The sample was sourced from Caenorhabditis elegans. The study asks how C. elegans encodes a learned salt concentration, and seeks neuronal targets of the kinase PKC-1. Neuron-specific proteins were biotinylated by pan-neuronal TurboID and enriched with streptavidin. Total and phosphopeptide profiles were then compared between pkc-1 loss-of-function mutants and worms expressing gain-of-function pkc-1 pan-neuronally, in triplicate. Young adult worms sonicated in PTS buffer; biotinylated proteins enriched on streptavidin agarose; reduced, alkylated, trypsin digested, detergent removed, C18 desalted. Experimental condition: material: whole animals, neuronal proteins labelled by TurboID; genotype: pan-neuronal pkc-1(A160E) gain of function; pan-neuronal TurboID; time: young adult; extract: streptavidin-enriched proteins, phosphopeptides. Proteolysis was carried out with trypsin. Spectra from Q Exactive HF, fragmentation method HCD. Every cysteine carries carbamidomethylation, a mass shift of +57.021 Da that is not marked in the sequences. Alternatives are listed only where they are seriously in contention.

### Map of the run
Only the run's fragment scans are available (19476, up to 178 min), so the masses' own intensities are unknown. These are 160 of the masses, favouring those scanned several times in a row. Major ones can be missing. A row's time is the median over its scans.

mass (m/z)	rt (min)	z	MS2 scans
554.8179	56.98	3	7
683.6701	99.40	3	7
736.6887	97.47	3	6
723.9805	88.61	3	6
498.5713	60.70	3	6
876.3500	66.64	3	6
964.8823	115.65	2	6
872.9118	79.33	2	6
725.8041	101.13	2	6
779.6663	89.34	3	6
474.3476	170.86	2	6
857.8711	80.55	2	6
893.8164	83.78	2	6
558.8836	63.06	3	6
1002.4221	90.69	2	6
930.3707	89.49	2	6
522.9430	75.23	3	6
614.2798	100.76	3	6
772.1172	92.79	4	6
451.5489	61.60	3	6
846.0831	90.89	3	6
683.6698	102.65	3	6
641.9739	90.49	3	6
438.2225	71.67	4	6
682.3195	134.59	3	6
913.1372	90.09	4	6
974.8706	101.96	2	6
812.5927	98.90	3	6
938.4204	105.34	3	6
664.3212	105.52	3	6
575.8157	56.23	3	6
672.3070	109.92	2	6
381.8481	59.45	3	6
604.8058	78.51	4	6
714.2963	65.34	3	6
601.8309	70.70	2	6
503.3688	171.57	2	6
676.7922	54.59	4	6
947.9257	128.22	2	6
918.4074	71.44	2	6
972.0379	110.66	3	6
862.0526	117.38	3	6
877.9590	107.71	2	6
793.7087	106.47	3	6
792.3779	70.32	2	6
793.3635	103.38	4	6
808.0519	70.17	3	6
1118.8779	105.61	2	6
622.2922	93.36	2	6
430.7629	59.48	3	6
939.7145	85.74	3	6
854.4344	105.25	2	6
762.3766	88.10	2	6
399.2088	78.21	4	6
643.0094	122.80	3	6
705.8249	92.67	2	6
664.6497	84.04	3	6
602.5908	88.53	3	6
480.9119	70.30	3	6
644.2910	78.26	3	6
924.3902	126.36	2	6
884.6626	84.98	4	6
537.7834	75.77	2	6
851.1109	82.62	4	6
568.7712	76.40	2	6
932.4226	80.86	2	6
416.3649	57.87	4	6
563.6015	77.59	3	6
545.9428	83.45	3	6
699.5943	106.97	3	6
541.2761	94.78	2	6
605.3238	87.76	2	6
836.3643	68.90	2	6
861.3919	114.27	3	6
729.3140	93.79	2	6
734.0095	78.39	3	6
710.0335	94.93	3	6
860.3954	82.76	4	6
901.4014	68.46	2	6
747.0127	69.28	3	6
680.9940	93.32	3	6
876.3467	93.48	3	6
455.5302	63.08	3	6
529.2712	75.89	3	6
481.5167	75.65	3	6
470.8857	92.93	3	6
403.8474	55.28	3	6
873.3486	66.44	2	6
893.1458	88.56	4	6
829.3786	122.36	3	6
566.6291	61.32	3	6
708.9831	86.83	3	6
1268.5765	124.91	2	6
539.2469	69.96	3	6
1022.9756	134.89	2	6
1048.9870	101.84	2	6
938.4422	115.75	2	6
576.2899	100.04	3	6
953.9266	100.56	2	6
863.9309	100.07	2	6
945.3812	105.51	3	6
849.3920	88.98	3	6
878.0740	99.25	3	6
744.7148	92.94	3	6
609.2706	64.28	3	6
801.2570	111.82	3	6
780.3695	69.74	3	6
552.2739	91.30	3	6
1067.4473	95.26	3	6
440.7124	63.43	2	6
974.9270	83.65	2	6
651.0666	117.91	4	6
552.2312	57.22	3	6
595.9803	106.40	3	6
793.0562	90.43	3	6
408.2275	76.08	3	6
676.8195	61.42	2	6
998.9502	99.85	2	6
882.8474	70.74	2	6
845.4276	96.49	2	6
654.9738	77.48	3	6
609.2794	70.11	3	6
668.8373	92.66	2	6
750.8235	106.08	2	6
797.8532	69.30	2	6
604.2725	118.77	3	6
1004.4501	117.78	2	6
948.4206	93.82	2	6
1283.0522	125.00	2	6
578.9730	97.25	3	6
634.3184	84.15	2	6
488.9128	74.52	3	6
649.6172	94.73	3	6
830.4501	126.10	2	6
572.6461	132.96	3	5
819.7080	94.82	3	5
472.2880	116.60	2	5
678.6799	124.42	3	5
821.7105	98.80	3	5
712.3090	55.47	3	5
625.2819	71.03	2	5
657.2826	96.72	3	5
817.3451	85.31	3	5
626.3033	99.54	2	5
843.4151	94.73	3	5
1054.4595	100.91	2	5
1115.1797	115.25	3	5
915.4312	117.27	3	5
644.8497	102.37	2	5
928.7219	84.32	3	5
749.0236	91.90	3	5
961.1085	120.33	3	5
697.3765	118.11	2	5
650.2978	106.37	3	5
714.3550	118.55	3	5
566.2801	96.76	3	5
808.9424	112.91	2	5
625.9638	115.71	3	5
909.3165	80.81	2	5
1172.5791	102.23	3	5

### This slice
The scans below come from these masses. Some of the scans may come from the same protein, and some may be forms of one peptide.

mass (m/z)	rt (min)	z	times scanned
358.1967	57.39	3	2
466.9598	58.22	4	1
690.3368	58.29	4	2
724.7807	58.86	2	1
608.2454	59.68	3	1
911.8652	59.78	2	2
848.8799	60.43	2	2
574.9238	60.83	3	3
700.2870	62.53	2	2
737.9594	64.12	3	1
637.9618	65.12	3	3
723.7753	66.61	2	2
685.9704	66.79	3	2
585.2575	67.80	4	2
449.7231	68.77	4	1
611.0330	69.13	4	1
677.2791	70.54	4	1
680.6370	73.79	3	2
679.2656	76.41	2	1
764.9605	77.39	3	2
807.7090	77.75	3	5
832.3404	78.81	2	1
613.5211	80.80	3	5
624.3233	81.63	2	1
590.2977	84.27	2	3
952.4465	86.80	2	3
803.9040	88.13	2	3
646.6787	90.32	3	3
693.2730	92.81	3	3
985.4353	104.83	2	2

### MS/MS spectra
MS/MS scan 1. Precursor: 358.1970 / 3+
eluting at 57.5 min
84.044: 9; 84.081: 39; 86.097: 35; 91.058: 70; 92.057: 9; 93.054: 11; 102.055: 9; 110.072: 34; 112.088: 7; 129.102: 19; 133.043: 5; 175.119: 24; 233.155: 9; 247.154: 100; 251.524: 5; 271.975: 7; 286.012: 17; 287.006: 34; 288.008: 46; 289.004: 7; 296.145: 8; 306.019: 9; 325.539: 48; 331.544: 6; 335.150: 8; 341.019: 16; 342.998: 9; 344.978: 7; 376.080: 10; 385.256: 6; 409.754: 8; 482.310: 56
Ion assignments:
175.119  y1
385.256  y3
482.310  y4
296.145  b4++
409.754  y7-H3PO4++
247.154  b4-H3PO4++
325.539  precursor-H3PO4+++
86.097  imm(L/I)
112.088  imm(R-NH3)
Assignment: RPRT[Phospho]PPLR - 0.95
Source protein: WW domain-binding protein 11 (CELE_H28G03.2, H2L0D2)

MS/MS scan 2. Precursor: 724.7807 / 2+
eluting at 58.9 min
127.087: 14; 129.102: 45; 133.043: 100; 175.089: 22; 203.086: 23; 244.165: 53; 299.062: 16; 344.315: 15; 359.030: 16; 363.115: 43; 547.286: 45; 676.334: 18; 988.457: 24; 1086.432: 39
Ion assignments:
547.286  y5
1086.432  y10
203.086  b2
363.115  b3
988.457  y10-H3PO4
175.089  a2
133.043  imm(C(cam))
Assignment: AMCPTSSS[Phospho]PSTSR - 0.45 / AMCPTS[Phospho]SSPSTSR - 0.20 / AMCPTSS[Phospho]SPSTSR - 0.15 / AMCPT[Phospho]SSSPSTSR - 0.05
Source protein: Ack-related non-receptor tyrosine kinase (ark-1, G5EBZ8)

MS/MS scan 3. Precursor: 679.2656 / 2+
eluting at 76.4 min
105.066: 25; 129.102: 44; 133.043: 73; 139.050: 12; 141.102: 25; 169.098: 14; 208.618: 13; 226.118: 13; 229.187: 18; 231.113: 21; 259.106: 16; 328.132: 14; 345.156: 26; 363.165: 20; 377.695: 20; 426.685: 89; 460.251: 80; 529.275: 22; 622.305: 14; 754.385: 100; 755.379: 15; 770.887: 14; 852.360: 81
Ion assignments:
460.251  y4
852.360  y7
426.685  y7++
259.106  b2
529.275  y5-H3PO4
754.385  y7-H3PO4
377.695  y7-H3PO4++
328.132  b3-H2O
231.113  a2
226.118  int. PQ
133.043  imm(C(cam))
Assignment: [Gln->pyro-Glu]-QFSCPQS[Phospho]PTSR - 0.90
Source protein: WW domain-binding protein 11 (CELE_H28G03.2, H2L0D2)

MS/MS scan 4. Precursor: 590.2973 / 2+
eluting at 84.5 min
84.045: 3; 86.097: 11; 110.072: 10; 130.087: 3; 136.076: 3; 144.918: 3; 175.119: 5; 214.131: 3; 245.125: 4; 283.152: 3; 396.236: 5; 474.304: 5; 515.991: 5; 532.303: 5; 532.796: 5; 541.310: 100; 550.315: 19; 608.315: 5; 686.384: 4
Ion assignments:
175.119  y1
474.304  y4
686.384  y6
214.131  b2
245.125  y2-NH3
283.152  b3-H3PO4
396.236  b4-H3PO4
608.315  b6-H3PO4
541.310  precursor-H3PO4++
86.097  imm(L/I)
Assignment: RGS[Phospho]IPDVLSR - 0.99
Source protein: Sodium leak channel NALCN (unc-77, V6CKM5)

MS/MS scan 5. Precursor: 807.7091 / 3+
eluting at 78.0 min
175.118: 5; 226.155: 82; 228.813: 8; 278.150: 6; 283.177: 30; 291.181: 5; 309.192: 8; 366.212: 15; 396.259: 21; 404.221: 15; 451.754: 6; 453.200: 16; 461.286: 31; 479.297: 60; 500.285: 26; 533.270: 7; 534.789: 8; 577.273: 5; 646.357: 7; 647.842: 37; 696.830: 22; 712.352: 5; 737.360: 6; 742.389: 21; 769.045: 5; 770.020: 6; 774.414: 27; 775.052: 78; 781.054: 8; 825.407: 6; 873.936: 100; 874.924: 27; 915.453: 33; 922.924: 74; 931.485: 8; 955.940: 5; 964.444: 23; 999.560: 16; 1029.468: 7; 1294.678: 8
Ion assignments:
175.118  y1
404.221  y3
533.270  y4
646.357  y5
774.414  y6
451.754  y7++
999.560  y8
500.285  y8++
696.830  y11++
922.924  y15++
396.259  b4
577.273  b5
1029.468  b9
534.789  y9-H3PO4++
1294.678  y11-H3PO4
647.842  y11-H3PO4++
712.352  y12-H3PO4++
825.407  y14-H3PO4++
873.936  y15-H3PO4++
964.444  y16-H3PO4++
479.297  b5-H3PO4
931.485  b9-H3PO4
775.052  precursor-H3PO4+++
226.155  int. PK
283.177  int. GPK
453.200  int. PPEE
Assignment: IGPKT[Phospho]PPEEPES[Phospho]PKQIEQTR - 0.99
Source protein: WW domain-binding protein 11 (CELE_H28G03.2, H2L0D2)

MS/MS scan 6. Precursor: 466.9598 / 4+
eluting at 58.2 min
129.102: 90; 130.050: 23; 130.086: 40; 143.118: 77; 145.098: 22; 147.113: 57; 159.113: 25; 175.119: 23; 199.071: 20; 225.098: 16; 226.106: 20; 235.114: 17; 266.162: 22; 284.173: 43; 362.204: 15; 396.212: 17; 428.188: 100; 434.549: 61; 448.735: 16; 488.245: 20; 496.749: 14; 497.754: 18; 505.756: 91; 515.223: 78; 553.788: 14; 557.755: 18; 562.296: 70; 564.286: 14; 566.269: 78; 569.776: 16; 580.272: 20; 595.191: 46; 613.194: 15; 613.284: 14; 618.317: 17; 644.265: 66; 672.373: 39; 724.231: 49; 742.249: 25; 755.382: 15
Ion assignments:
147.113  y1
284.173  y2
672.373  y6
448.735  y8++
505.756  y9++
562.296  y10++
613.194  b5
742.249  b6
129.102  y1-H2O
130.086  y1-NH3
266.162  y2-H2O
396.212  y7-H2O++
496.749  y9-H2O++
553.788  y10-NH3++
428.188  b4-H3PO4
515.223  b5-H3PO4
595.191  b5-H2O
644.265  b6-H3PO4
724.231  b6-H2O
225.098  int. SH
Assignment: SRS[Phospho]DSEINSHTSSIHK - 0.80 / S[Phospho]RSDSEINSHTSSIHK - 0.15
Source protein: Death domain-containing protein (ikb-1, G5EFS1)

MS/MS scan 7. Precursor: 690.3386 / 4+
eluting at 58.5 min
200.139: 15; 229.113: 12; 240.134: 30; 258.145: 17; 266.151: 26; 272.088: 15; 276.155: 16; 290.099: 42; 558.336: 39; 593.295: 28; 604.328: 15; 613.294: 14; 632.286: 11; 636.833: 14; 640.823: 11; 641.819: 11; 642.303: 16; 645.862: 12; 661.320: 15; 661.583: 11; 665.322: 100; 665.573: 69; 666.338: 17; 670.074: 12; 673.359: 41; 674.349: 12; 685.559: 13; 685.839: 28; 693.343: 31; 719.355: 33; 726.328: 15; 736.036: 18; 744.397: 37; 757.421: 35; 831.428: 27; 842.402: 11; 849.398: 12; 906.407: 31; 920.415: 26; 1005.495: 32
Ion assignments: none
Assignment: no peptide assigned

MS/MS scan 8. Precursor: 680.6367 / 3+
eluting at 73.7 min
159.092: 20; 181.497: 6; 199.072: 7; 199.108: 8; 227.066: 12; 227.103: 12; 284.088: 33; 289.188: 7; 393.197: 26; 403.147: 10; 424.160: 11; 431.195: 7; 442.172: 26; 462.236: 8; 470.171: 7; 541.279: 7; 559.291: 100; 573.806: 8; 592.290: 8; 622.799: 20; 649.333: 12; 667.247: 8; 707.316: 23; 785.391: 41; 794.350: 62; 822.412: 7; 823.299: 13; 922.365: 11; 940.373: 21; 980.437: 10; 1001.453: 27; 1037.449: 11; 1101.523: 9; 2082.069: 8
Ion assignments:
462.236  y4
559.291  y5
785.391  y7
393.197  y7++
1001.453  y9
667.247  b6
940.373  b9
541.279  y5-H2O
227.103  b2-NH3
823.299  b8-H2O
922.365  b9-H2O
Assignment: KDS[Phospho]GAQSSVVTDPEPPMSK - 0.80 / KDSGAQS[Phospho]SVVTDPEPPMSK - 0.05
Source protein: Transmembrane protein 131 homolog (tmem-131, Q18264)

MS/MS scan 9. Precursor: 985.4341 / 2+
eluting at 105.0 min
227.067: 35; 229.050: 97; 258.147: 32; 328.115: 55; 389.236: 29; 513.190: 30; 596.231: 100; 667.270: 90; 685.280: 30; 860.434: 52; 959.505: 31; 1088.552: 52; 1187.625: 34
Ion assignments:
389.236  y3
860.434  y7
959.505  y8
1088.552  y9
1187.625  y10
258.147  y2-H2O
227.067  b2-H3PO4
328.115  b3-H3PO4
513.190  b5-H3PO4
685.280  b7-H3PO4
Assignment: [Acetyl]-S[Phospho]DTANTAVEVDEQVIEK - 0.80 / [Acetyl]-SDT[Phospho]ANTAVEVDEQVIEK - 0.15
Source protein: CSD domain-containing protein (cey-3, P91398)

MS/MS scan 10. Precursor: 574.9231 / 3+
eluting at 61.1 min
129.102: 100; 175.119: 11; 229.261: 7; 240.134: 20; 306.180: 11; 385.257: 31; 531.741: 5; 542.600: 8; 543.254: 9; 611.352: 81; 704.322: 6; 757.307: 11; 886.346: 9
Ion assignments:
175.119  y1
385.257  y3
611.352  y5
306.180  y5++
757.307  b7-H3PO4
886.346  b8-H3PO4
Assignment: KAES[Phospho]EDDEKPEPLR - 0.90
Source protein: Bromodomain-containing protein bet-1 (bet-1, Q95Y80)

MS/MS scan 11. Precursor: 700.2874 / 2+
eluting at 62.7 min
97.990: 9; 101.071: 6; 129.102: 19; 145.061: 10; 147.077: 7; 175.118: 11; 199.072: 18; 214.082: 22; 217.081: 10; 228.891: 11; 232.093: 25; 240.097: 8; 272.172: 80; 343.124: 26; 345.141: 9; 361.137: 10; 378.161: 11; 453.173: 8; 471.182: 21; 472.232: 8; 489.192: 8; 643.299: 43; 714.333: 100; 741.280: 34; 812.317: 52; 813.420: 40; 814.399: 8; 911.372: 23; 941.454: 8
Ion assignments:
175.118  y1
272.172  y2
741.280  y6
812.317  y7
911.372  y8
145.061  b2
232.093  b3
361.137  b4
489.192  b5
472.232  y4-H3PO4
643.299  y6-H3PO4
714.333  y7-H3PO4
941.454  y9-H3PO4
214.082  b3-H2O
343.124  b4-H2O
471.182  b5-H2O
199.072  int. SE-H2O
217.081  int. SE
345.141  int. SEQ
101.071  imm(Q)
Assignment: SGSEQVAGNMS[Phospho]PR - 0.99
Source protein: DNA replication licensing factor mcm-4 (mcm-4, Q95XQ8)

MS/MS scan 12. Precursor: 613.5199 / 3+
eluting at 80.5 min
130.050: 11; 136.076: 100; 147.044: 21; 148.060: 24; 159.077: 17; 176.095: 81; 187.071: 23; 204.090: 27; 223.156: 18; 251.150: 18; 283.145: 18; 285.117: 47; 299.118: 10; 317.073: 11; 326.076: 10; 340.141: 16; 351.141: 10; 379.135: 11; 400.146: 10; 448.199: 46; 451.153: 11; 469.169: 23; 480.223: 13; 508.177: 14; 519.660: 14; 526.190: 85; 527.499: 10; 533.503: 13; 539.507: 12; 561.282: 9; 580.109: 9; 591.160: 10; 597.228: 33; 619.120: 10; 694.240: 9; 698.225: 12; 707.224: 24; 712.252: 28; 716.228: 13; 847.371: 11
Ion assignments: none
Assignment: no confident match

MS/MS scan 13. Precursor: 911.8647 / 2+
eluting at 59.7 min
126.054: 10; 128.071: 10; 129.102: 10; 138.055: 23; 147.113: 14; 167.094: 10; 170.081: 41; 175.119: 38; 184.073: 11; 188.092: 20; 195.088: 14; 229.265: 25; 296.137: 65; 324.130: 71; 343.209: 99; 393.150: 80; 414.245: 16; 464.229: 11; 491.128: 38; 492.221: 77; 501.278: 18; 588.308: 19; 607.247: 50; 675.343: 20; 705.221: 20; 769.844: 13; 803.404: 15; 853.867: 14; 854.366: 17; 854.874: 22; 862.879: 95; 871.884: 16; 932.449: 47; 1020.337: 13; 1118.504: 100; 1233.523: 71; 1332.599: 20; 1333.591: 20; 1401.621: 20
Ion assignments:
175.119  y1
343.209  y3
414.245  y4
501.278  y5
588.308  y6
675.343  y7
803.404  y8
932.449  y9
1118.504  y11
1233.523  y12
1332.599  y13
324.130  b3
491.128  b4
705.221  b6
1020.337  b9
1401.621  y14-H3PO4
769.844  y15-H3PO4++
393.150  b4-H3PO4
492.221  b5-H3PO4
607.247  b6-H3PO4
296.137  a3
862.879  precursor-H3PO4++
167.094  int. GH-CO
195.088  int. GH
Assignment: [Acetyl]-SGHS[Phospho]VDGEEQSSSAPAR - 0.99
Source protein: E3 ubiquitin-protein ligase UBR5 (ubr-5, G5EDT9)

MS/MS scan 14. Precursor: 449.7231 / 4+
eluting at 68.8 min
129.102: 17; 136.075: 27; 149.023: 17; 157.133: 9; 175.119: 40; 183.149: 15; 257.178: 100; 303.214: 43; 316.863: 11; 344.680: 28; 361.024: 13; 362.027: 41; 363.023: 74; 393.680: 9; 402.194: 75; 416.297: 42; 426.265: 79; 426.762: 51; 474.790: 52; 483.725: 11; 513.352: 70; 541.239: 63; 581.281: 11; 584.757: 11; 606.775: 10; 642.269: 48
Ion assignments:
175.119  y1
303.214  y2
416.297  y3
513.352  y4
257.178  y4++
344.680  b5++
402.194  b6++
483.725  b7++
541.239  b8++
584.757  b9++
642.269  b10++
393.680  b6-NH3++
136.075  imm(Y)
Assignment: RRPYDDYDSDPIKR - 0.99
Source protein: C3H1-type domain-containing protein (CELE_Y53G8AR.9, Q9N3F7)

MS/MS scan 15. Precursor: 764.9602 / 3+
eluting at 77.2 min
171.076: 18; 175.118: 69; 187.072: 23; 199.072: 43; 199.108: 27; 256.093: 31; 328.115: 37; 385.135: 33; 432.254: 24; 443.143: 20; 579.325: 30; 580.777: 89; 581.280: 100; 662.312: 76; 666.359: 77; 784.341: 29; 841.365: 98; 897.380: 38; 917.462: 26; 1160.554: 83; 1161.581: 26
Ion assignments:
175.118  y1
432.254  y4
579.325  y5
666.359  y6
917.462  y8
1160.554  y11
580.777  y11++
662.312  y12++
784.341  y14++
841.365  y15++
187.072  b2
897.380  y16-NH3++
256.093  b3-H3PO4
385.135  b4-H3PO4
581.280  y11++ iso1
Assignment: ADS[Phospho]EENDEYGGENHSFSAVR - 0.99
Source protein: E3 ubiquitin-protein ligase UBR5 (ubr-5, G5EDT9)

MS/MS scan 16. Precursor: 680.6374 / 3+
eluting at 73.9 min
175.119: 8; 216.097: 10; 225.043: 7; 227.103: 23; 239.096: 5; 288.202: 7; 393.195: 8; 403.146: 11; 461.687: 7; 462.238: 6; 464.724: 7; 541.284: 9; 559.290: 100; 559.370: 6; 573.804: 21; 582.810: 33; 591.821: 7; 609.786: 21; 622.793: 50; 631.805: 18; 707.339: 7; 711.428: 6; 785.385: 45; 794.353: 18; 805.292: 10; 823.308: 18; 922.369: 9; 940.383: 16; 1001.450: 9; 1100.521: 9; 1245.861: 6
Ion assignments:
462.238  y4
559.290  y5
785.385  y7
393.195  y7++
1001.450  y9
1100.521  y10
940.383  b9
541.284  y5-H2O
227.103  b2-NH3
823.308  b8-H2O
922.369  b9-H2O
461.687  b9-H2O++
216.097  int. SGA
Assignment: KDSGAQS[Phospho]SVVTDPEPPMSK - 0.40 / KDS[Phospho]GAQSSVVTDPEPPMSK - 0.40 / KDSGAQSS[Phospho]VVTDPEPPMSK - 0.05
Source protein: Transmembrane protein 131 homolog (tmem-131, Q18264)

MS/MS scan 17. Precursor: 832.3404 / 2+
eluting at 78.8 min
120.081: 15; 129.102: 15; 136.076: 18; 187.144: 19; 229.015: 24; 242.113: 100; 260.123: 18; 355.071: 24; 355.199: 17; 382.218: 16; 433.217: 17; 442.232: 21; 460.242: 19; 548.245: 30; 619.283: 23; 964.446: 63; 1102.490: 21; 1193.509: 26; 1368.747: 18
Ion assignments:
433.217  y4
548.245  y5
619.283  y6
964.446  y9
260.123  b3
1193.509  y11-H3PO4
242.113  b3-H2O
355.199  b4-H2O
120.081  imm(F)
Assignment: ASTLCS[Phospho]PTFADNSGR - 0.90
Source protein: E3 ubiquitin-protein ligase E3D (CELE_Y71H2AM.3, Q2AAC0)

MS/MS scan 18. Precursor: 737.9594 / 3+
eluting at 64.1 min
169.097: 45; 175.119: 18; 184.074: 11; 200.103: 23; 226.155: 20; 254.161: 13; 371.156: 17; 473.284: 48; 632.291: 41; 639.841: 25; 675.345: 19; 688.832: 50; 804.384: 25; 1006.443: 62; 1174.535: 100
Ion assignments:
175.119  y1
473.284  y4
675.345  y6
804.384  y7
1006.443  y9
1174.535  y11
200.103  b2
169.097  int. AP
371.156  int. PASD
Assignment: AQCDS[Phospho]PNNAPASDESDQGIR - 0.90
Source protein: NeuRonal IGCAM (rig-1, H2KZQ5)

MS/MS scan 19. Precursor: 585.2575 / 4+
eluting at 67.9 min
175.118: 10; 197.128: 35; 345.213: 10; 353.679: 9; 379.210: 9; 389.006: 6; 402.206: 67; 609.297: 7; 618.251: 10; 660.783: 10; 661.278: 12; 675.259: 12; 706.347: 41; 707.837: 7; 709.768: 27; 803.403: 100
Ion assignments:
175.118  y1
379.210  y3
609.297  y5
706.347  y6
353.679  y6++
803.403  y7
402.206  y7++
675.259  b11++
709.768  b12-H2O++
197.128  int. VP
Assignment: KRTHDEADDS[Phospho]NSVPPTEFGR - 0.45 / KRT[Phospho]HDEADDSNSVPPTEFGR - 0.40 / KRTHDEADDSNS[Phospho]VPPTEFGR - 0.05
Source protein: E3 ubiquitin-protein ligase UBR5 (ubr-5, G5EDT9)

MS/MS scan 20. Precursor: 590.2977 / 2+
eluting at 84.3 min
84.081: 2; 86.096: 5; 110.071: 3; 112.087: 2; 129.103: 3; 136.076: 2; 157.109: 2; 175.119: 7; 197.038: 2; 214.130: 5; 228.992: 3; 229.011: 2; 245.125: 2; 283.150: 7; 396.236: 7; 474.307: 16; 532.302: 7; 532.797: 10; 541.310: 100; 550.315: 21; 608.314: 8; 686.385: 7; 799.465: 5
The same precursor as scan 4 and at about the same time. Recurring here: that scan's b2, y1, y4 and y6.
Ion assignments:
175.119  y1
474.307  y4
686.385  y6
799.465  y7
214.130  b2
157.109  y1-H2O
245.125  y2-NH3
283.150  b3-H3PO4
396.236  b4-H3PO4
608.314  b6-H3PO4
541.310  precursor-H3PO4++
86.096  imm(L/I)
112.087  imm(R-NH3)
Assignment: RGS[Phospho]IPDVLSR - 0.99
Source protein: Sodium leak channel NALCN (unc-77, V6CKM5)

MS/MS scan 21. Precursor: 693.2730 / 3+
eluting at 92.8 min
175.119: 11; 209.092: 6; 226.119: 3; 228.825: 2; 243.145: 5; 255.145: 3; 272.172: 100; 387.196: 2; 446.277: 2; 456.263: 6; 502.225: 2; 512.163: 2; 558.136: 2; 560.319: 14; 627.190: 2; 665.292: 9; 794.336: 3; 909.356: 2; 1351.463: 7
Ion assignments:
175.119  y1
272.172  y2
387.196  y3
456.263  b3
255.145  y2-NH3
1351.463  y11-NH3
794.336  b6-NH3
Assignment: RWIS[Phospho]STTSTS[Phospho]NM[Oxidation]YDPR - 0.05 / RWISS[Phospho]TTSTS[Phospho]NM[Oxidation]YDPR - 0.05 / RWIS[Phospho]STTS[Phospho]TSNM[Oxidation]YDPR - 0.05 / RWISSTTS[Phospho]TS[Phospho]NM[Oxidation]YDPR - 0.05
Source protein: Small ribosomal subunit protein uS7m (mrps-7, Q95Q11), if the peptide is right

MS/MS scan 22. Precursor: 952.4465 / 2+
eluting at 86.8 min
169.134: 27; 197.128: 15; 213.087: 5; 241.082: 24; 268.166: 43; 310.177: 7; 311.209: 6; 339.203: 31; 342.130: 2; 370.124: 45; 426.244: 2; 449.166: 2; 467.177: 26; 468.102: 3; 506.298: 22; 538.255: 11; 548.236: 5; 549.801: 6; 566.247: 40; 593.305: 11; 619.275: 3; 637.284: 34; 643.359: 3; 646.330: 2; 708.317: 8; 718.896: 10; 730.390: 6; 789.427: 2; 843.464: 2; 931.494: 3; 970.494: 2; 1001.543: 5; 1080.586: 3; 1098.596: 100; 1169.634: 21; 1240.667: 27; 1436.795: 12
Ion assignments:
310.177  y2
506.298  y4
643.359  y5
730.390  y6
1001.543  y9
1098.596  y10
549.801  y10++
1169.634  y11
1240.667  y12
1436.795  y14
718.896  y14++
468.102  b3
1080.586  y10-H2O
241.082  b2-H3PO4
370.124  b3-H3PO4
467.177  b4-H3PO4
566.247  b5-H3PO4
637.284  b6-H3PO4
708.317  b7-H3PO4
169.134  int. PV-CO
197.128  int. PV
268.166  int. PVA
339.203  int. PVAA
593.305  int. PGTISH
Assignment: [Acetyl]-S[Phospho]EEPVAAPGTISHPVYK - 0.99
Source protein: Eukaryotic translation initiation factor 4E-2 (ife-2, Q21693)

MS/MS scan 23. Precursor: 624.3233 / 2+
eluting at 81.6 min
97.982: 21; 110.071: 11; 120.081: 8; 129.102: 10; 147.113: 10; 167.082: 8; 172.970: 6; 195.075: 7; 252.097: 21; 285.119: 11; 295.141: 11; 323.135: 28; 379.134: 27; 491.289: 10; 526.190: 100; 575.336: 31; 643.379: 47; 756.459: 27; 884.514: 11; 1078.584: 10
Ion assignments:
147.113  y1
643.379  y7
756.459  y8
884.514  y10
491.289  y11++
129.102  y1-H2O
575.336  precursor-H3PO4++
Assignment: VS[Phospho]PGAIGPSGVVK - 0.90
Source protein: CBS domain-containing protein (aakg-1, Q9BHL6)

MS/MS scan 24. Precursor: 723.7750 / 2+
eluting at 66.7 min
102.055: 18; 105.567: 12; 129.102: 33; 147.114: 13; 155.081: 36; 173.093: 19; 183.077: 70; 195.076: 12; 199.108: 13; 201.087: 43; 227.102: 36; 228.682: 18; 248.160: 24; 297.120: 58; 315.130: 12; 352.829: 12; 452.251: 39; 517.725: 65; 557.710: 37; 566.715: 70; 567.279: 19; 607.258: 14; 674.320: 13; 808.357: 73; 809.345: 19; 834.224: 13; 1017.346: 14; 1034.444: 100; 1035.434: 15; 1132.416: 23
Ion assignments:
147.114  y1
248.160  y2
452.251  y4
567.279  y5
1132.416  y10
566.715  y10++
201.087  b2
315.130  b3
129.102  y1-H2O
808.357  y8-H3PO4
1017.346  y9-H2O
1034.444  y10-H3PO4
517.725  y10-H3PO4++
557.710  y10-H2O++
183.077  b2-H2O
297.120  b3-H2O
102.055  a1
173.093  a2
199.108  int. PE-CO
227.102  int. PE
Assignment: EANPEGS[Phospho]DDGFTK - 0.99
Source protein: RNA exonuclease 4 (CELE_Y17G7B.12, Q9XXI3)

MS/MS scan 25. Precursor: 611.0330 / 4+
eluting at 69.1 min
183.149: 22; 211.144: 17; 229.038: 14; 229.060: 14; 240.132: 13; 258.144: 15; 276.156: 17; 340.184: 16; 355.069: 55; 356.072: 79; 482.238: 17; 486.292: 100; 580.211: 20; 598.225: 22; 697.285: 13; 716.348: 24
Ion assignments:
276.156  y2
486.292  y4
716.348  y12++
598.225  b5
258.144  y2-H2O
580.211  b5-H2O
183.149  int. IP-CO
211.144  int. IP
340.184  int. PIE
Assignment: KTS[Phospho]NSVANQDDNDHHVIPIEK - 0.40 / KT[Phospho]SNSVANQDDNDHHVIPIEK - 0.30 / KTSNS[Phospho]VANQDDNDHHVIPIEK - 0.15
Source protein: Ack-related non-receptor tyrosine kinase (ark-1, G5EBZ8)

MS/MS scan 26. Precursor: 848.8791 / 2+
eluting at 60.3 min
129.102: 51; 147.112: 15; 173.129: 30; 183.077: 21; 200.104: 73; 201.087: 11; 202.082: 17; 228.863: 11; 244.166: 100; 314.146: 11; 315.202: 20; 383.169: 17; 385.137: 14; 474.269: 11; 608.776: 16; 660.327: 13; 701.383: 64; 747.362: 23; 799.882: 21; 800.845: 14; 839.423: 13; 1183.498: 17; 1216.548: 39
Ion assignments:
147.112  y1
244.166  y2
315.202  y3
701.383  y7
1183.498  y11
200.104  b2
314.146  b3
129.102  y1-H2O
183.077  b2-NH3
383.169  b4-H2O
202.082  int. NS
Assignment: AQNSLNNSS[Phospho]PTSTAPK - 0.70 / AQNSLNNS[Phospho]SPTSTAPK - 0.20
Source protein: WW domain-binding protein 11 (CELE_H28G03.2, H2L0D2)

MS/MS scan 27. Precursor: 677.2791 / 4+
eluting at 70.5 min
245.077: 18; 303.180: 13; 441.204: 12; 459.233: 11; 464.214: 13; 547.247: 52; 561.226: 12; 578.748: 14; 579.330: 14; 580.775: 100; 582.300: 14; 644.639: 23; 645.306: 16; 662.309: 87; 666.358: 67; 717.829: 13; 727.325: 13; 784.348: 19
Relative to scan 15, the neutral mass is about 413.23 Da heavier. The peaks in common include that scan's y5, y6, y11++, y12++ and y14++.
Ion assignments:
579.330  y5
666.358  y6
459.233  y8++
580.775  y11++
662.309  y12++
784.348  y14++
717.829  y13-H2O++
582.300  b5-H2O
464.214  b8-H3PO4++
561.226  b9-H2O++
578.748  b10-H3PO4++
245.077  int. DE
Assignment: EKRADS[Phospho]EENDEYGGENHSFSAVR - 0.90
Source protein: E3 ubiquitin-protein ligase UBR5 (ubr-5, G5EDT9)

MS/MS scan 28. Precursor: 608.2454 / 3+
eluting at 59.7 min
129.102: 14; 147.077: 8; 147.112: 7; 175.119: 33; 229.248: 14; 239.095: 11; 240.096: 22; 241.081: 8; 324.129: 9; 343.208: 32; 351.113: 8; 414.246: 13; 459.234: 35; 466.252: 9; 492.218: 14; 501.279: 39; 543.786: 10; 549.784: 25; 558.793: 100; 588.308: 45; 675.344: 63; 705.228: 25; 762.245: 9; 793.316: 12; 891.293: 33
The same neutral mass as scan 13, at another charge and at about the same time. Recurring here: that scan's b3, b6, y1, y3, y4, y5, y6 and y7.
Ion assignments:
175.119  y1
343.208  y3
414.246  y4
501.279  y5
588.308  y6
675.344  y7
324.129  b3
705.228  b6
762.245  b7
891.293  b8
492.218  b5-H3PO4
793.316  b8-H3PO4
Assignment: [Acetyl]-SGHS[Phospho]VDGEEQSSSAPAR - 0.95 / [Acetyl]-S[Phospho]GHSVDGEEQSSSAPAR - 0.05
Source protein: E3 ubiquitin-protein ligase UBR5 (ubr-5, G5EDT9)

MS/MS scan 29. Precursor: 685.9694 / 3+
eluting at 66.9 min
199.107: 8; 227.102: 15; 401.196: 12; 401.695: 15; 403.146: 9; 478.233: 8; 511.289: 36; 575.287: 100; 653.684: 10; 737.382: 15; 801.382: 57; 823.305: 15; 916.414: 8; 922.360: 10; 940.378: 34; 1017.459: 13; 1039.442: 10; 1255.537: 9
Ion assignments:
478.233  y4
575.287  y5
801.382  y7
401.196  y7++
916.414  y8
1017.459  y9
940.378  b9
1039.442  b10
1255.537  b12
511.289  y5-CH4SO
737.382  y7-CH4SO
227.102  b2-NH3
823.305  b8-H2O
922.360  b9-H2O
Assignment: KDS[Phospho]GAQSSVVTDPEPPM[Oxidation]SK - 0.50 / KDSGAQS[Phospho]SVVTDPEPPM[Oxidation]SK - 0.30 / KDSGAQSS[Phospho]VVTDPEPPM[Oxidation]SK - 0.05
Source protein: Transmembrane protein 131 homolog (tmem-131, Q18264)

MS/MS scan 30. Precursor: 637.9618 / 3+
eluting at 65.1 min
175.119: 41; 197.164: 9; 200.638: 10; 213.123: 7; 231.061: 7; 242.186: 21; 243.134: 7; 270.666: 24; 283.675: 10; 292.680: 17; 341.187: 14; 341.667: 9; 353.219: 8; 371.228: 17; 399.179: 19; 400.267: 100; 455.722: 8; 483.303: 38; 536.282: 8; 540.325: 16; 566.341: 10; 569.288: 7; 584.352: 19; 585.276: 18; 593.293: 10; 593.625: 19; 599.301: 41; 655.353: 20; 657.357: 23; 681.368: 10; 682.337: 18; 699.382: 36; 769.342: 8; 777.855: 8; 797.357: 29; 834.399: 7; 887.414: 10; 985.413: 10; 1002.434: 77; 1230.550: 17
Ion assignments:
175.119  y1
400.267  y3
200.638  y3++
682.337  y5
341.667  y5++
797.357  y6
399.179  y6++
455.722  y7++
242.186  b2
371.228  b3
657.357  b6
887.414  b8
1002.434  b9
1230.550  b11
483.303  y4-H3PO4
584.352  y5-H3PO4
292.680  y5-H3PO4++
699.382  y6-H3PO4
353.219  b3-H2O
569.288  b5-NH3
985.413  b9-NH3
231.061  int. DD
243.134  int. LE
Assignment: KLETNADDDLDTT[Phospho]PKR - 0.98
Source protein: ANK_REP_REGION domain-containing protein (gfi-2, Q95ZS1)

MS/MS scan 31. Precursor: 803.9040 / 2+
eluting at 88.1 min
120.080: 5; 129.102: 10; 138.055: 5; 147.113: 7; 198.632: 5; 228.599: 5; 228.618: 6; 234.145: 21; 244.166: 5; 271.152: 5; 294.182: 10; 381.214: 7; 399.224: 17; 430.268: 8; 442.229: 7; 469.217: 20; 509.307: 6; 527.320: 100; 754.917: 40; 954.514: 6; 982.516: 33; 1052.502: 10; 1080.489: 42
Ion assignments:
147.113  y1
234.145  y2
430.268  y4
527.320  y5
271.152  b2
1080.489  b9
129.102  y1-H2O
509.307  y5-H2O
469.217  b4-H3PO4
442.229  b8-H3PO4++
982.516  b9-H3PO4
754.917  precursor-H3PO4++
294.182  int. VPP
381.214  int. PPVS
120.080  imm(F)
Assignment: RNS[Phospho]EPVAFVPPVSK - 0.99
Source protein: Costars domain-containing protein (tag-243, A0A1I6CM93)

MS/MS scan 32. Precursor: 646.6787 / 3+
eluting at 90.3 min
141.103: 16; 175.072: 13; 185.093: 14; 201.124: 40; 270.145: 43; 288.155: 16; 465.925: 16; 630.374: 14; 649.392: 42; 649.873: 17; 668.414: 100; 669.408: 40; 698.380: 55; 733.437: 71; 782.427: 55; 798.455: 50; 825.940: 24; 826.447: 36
Ion assignments:
668.414  y6
698.380  y12++
782.427  y14++
825.940  y15++
175.072  b2
288.155  b3
649.392  y12-H3PO4++
733.437  y14-H3PO4++
270.145  b3-H2O
185.093  int. SP
201.124  int. SI
826.447  y15++ iso1
Assignment: SSISPAPPRPVT[Phospho]PPLSVR - 0.90
Source protein: Ack-related non-receptor tyrosine kinase (ark-1, G5EBZ8)

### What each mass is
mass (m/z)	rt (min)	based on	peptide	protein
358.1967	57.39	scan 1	RPRT[Phospho]PPLR	WW domain-binding protein 11 (H2L0D2)
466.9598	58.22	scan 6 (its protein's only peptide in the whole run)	SRS[Phospho]DSEINSHTSSIHK (site uncertain)	ikb-1 (rests on one peptide)
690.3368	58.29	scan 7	unlabelled	-
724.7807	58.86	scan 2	AMCPTSSS[Phospho]PSTSR (site uncertain)	ark-1
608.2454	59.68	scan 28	[Acetyl]-SGHS[Phospho]VDGEEQSSSAPAR (site uncertain)	ubr-5
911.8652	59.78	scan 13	[Acetyl]-SGHS[Phospho]VDGEEQSSSAPAR	ubr-5
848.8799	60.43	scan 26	AQNSLNNSS[Phospho]PTSTAPK (site uncertain)	WW domain-binding protein 11 (H2L0D2)
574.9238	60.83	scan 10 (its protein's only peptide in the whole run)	KAES[Phospho]EDDEKPEPLR	bet-1 (rests on one peptide)
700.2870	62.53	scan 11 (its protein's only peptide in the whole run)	SGSEQVAGNMS[Phospho]PR	mcm-4 (rests on one peptide)
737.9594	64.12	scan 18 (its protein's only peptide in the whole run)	AQCDS[Phospho]PNNAPASDESDQGIR	rig-1 (rests on one peptide)
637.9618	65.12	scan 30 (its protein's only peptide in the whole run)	KLETNADDDLDTT[Phospho]PKR	gfi-2 (rests on one peptide)
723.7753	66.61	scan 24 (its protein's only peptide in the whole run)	EANPEGS[Phospho]DDGFTK	RNA exonuclease 4 (Q9XXI3) (rests on one peptide)
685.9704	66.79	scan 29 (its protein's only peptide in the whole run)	KDS[Phospho]GAQSSVVTDPEPPM[Oxidation]SK (site uncertain)	tmem-131 (rests on one peptide)
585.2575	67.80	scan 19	KRTHDEADDS[Phospho]NSVPPTEFGR (site uncertain)	ubr-5
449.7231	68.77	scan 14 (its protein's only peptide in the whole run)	RRPYDDYDSDPIKR	C3H1-type domain-containing protein (Q9N3F7) (rests on one peptide)
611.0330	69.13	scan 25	KTS[Phospho]NSVANQDDNDHHVIPIEK (site uncertain)	ark-1
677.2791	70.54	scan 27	EKRADS[Phospho]EENDEYGGENHSFSAVR	ubr-5
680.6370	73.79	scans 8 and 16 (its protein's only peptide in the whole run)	KDS[Phospho]GAQSSVVTDPEPPMSK (site uncertain)	tmem-131 (rests on one peptide)
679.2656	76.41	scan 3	[Gln->pyro-Glu]-QFSCPQS[Phospho]PTSR	WW domain-binding protein 11 (H2L0D2)
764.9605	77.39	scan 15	ADS[Phospho]EENDEYGGENHSFSAVR	ubr-5
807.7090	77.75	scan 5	IGPKT[Phospho]PPEEPES[Phospho]PKQIEQTR	WW domain-binding protein 11 (H2L0D2)
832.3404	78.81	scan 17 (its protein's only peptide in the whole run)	ASTLCS[Phospho]PTFADNSGR	E3 ubiquitin-protein ligase E3D (Q2AAC0) (rests on one peptide)
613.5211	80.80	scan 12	unlabelled	-
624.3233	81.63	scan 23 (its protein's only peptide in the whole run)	VS[Phospho]PGAIGPSGVVK	aakg-1 (rests on one peptide)
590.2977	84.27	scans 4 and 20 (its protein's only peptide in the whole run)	RGS[Phospho]IPDVLSR	unc-77 (rests on one peptide)
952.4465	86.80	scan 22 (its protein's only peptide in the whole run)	[Acetyl]-S[Phospho]EEPVAAPGTISHPVYK	ife-2 (rests on one peptide)
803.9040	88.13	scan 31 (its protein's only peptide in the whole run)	RNS[Phospho]EPVAFVPPVSK	tag-243 (rests on one peptide)
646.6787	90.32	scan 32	SSISPAPPRPVT[Phospho]PPLSVR	ark-1
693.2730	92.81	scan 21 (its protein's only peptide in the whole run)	RWIS[Phospho]STTSTS[Phospho]NM[Oxidation]YDPR (only a guess)	mrps-7, if the peptide is right (rests on one peptide)
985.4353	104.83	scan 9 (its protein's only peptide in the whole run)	[Acetyl]-S[Phospho]DTANTAVEVDEQVIEK (site uncertain)	cey-3 (rests on one peptide)

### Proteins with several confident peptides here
- Scans 1, 3, 5 and 26: 4 peptides of WW domain-binding protein 11 (CELE_H28G03.2, H2L0D2). These scans cover residues 120-139, 171-178, 181-191 and 509-524 of its 548 residues.
- Scans 2, 25 and 32: 3 peptides of Ack-related non-receptor tyrosine kinase (ark-1, G5EBZ8). These scans cover residues 92-112, 513-525 and 881-898 of its 1043 residues.
- Scans 13, 15, 19, 27 and 28: 4 peptides of E3 ubiquitin-protein ligase UBR5 (ubr-5, G5EDT9). These scans cover residues 2-18, 625-644 and 1049-1071 of its 2944 residues.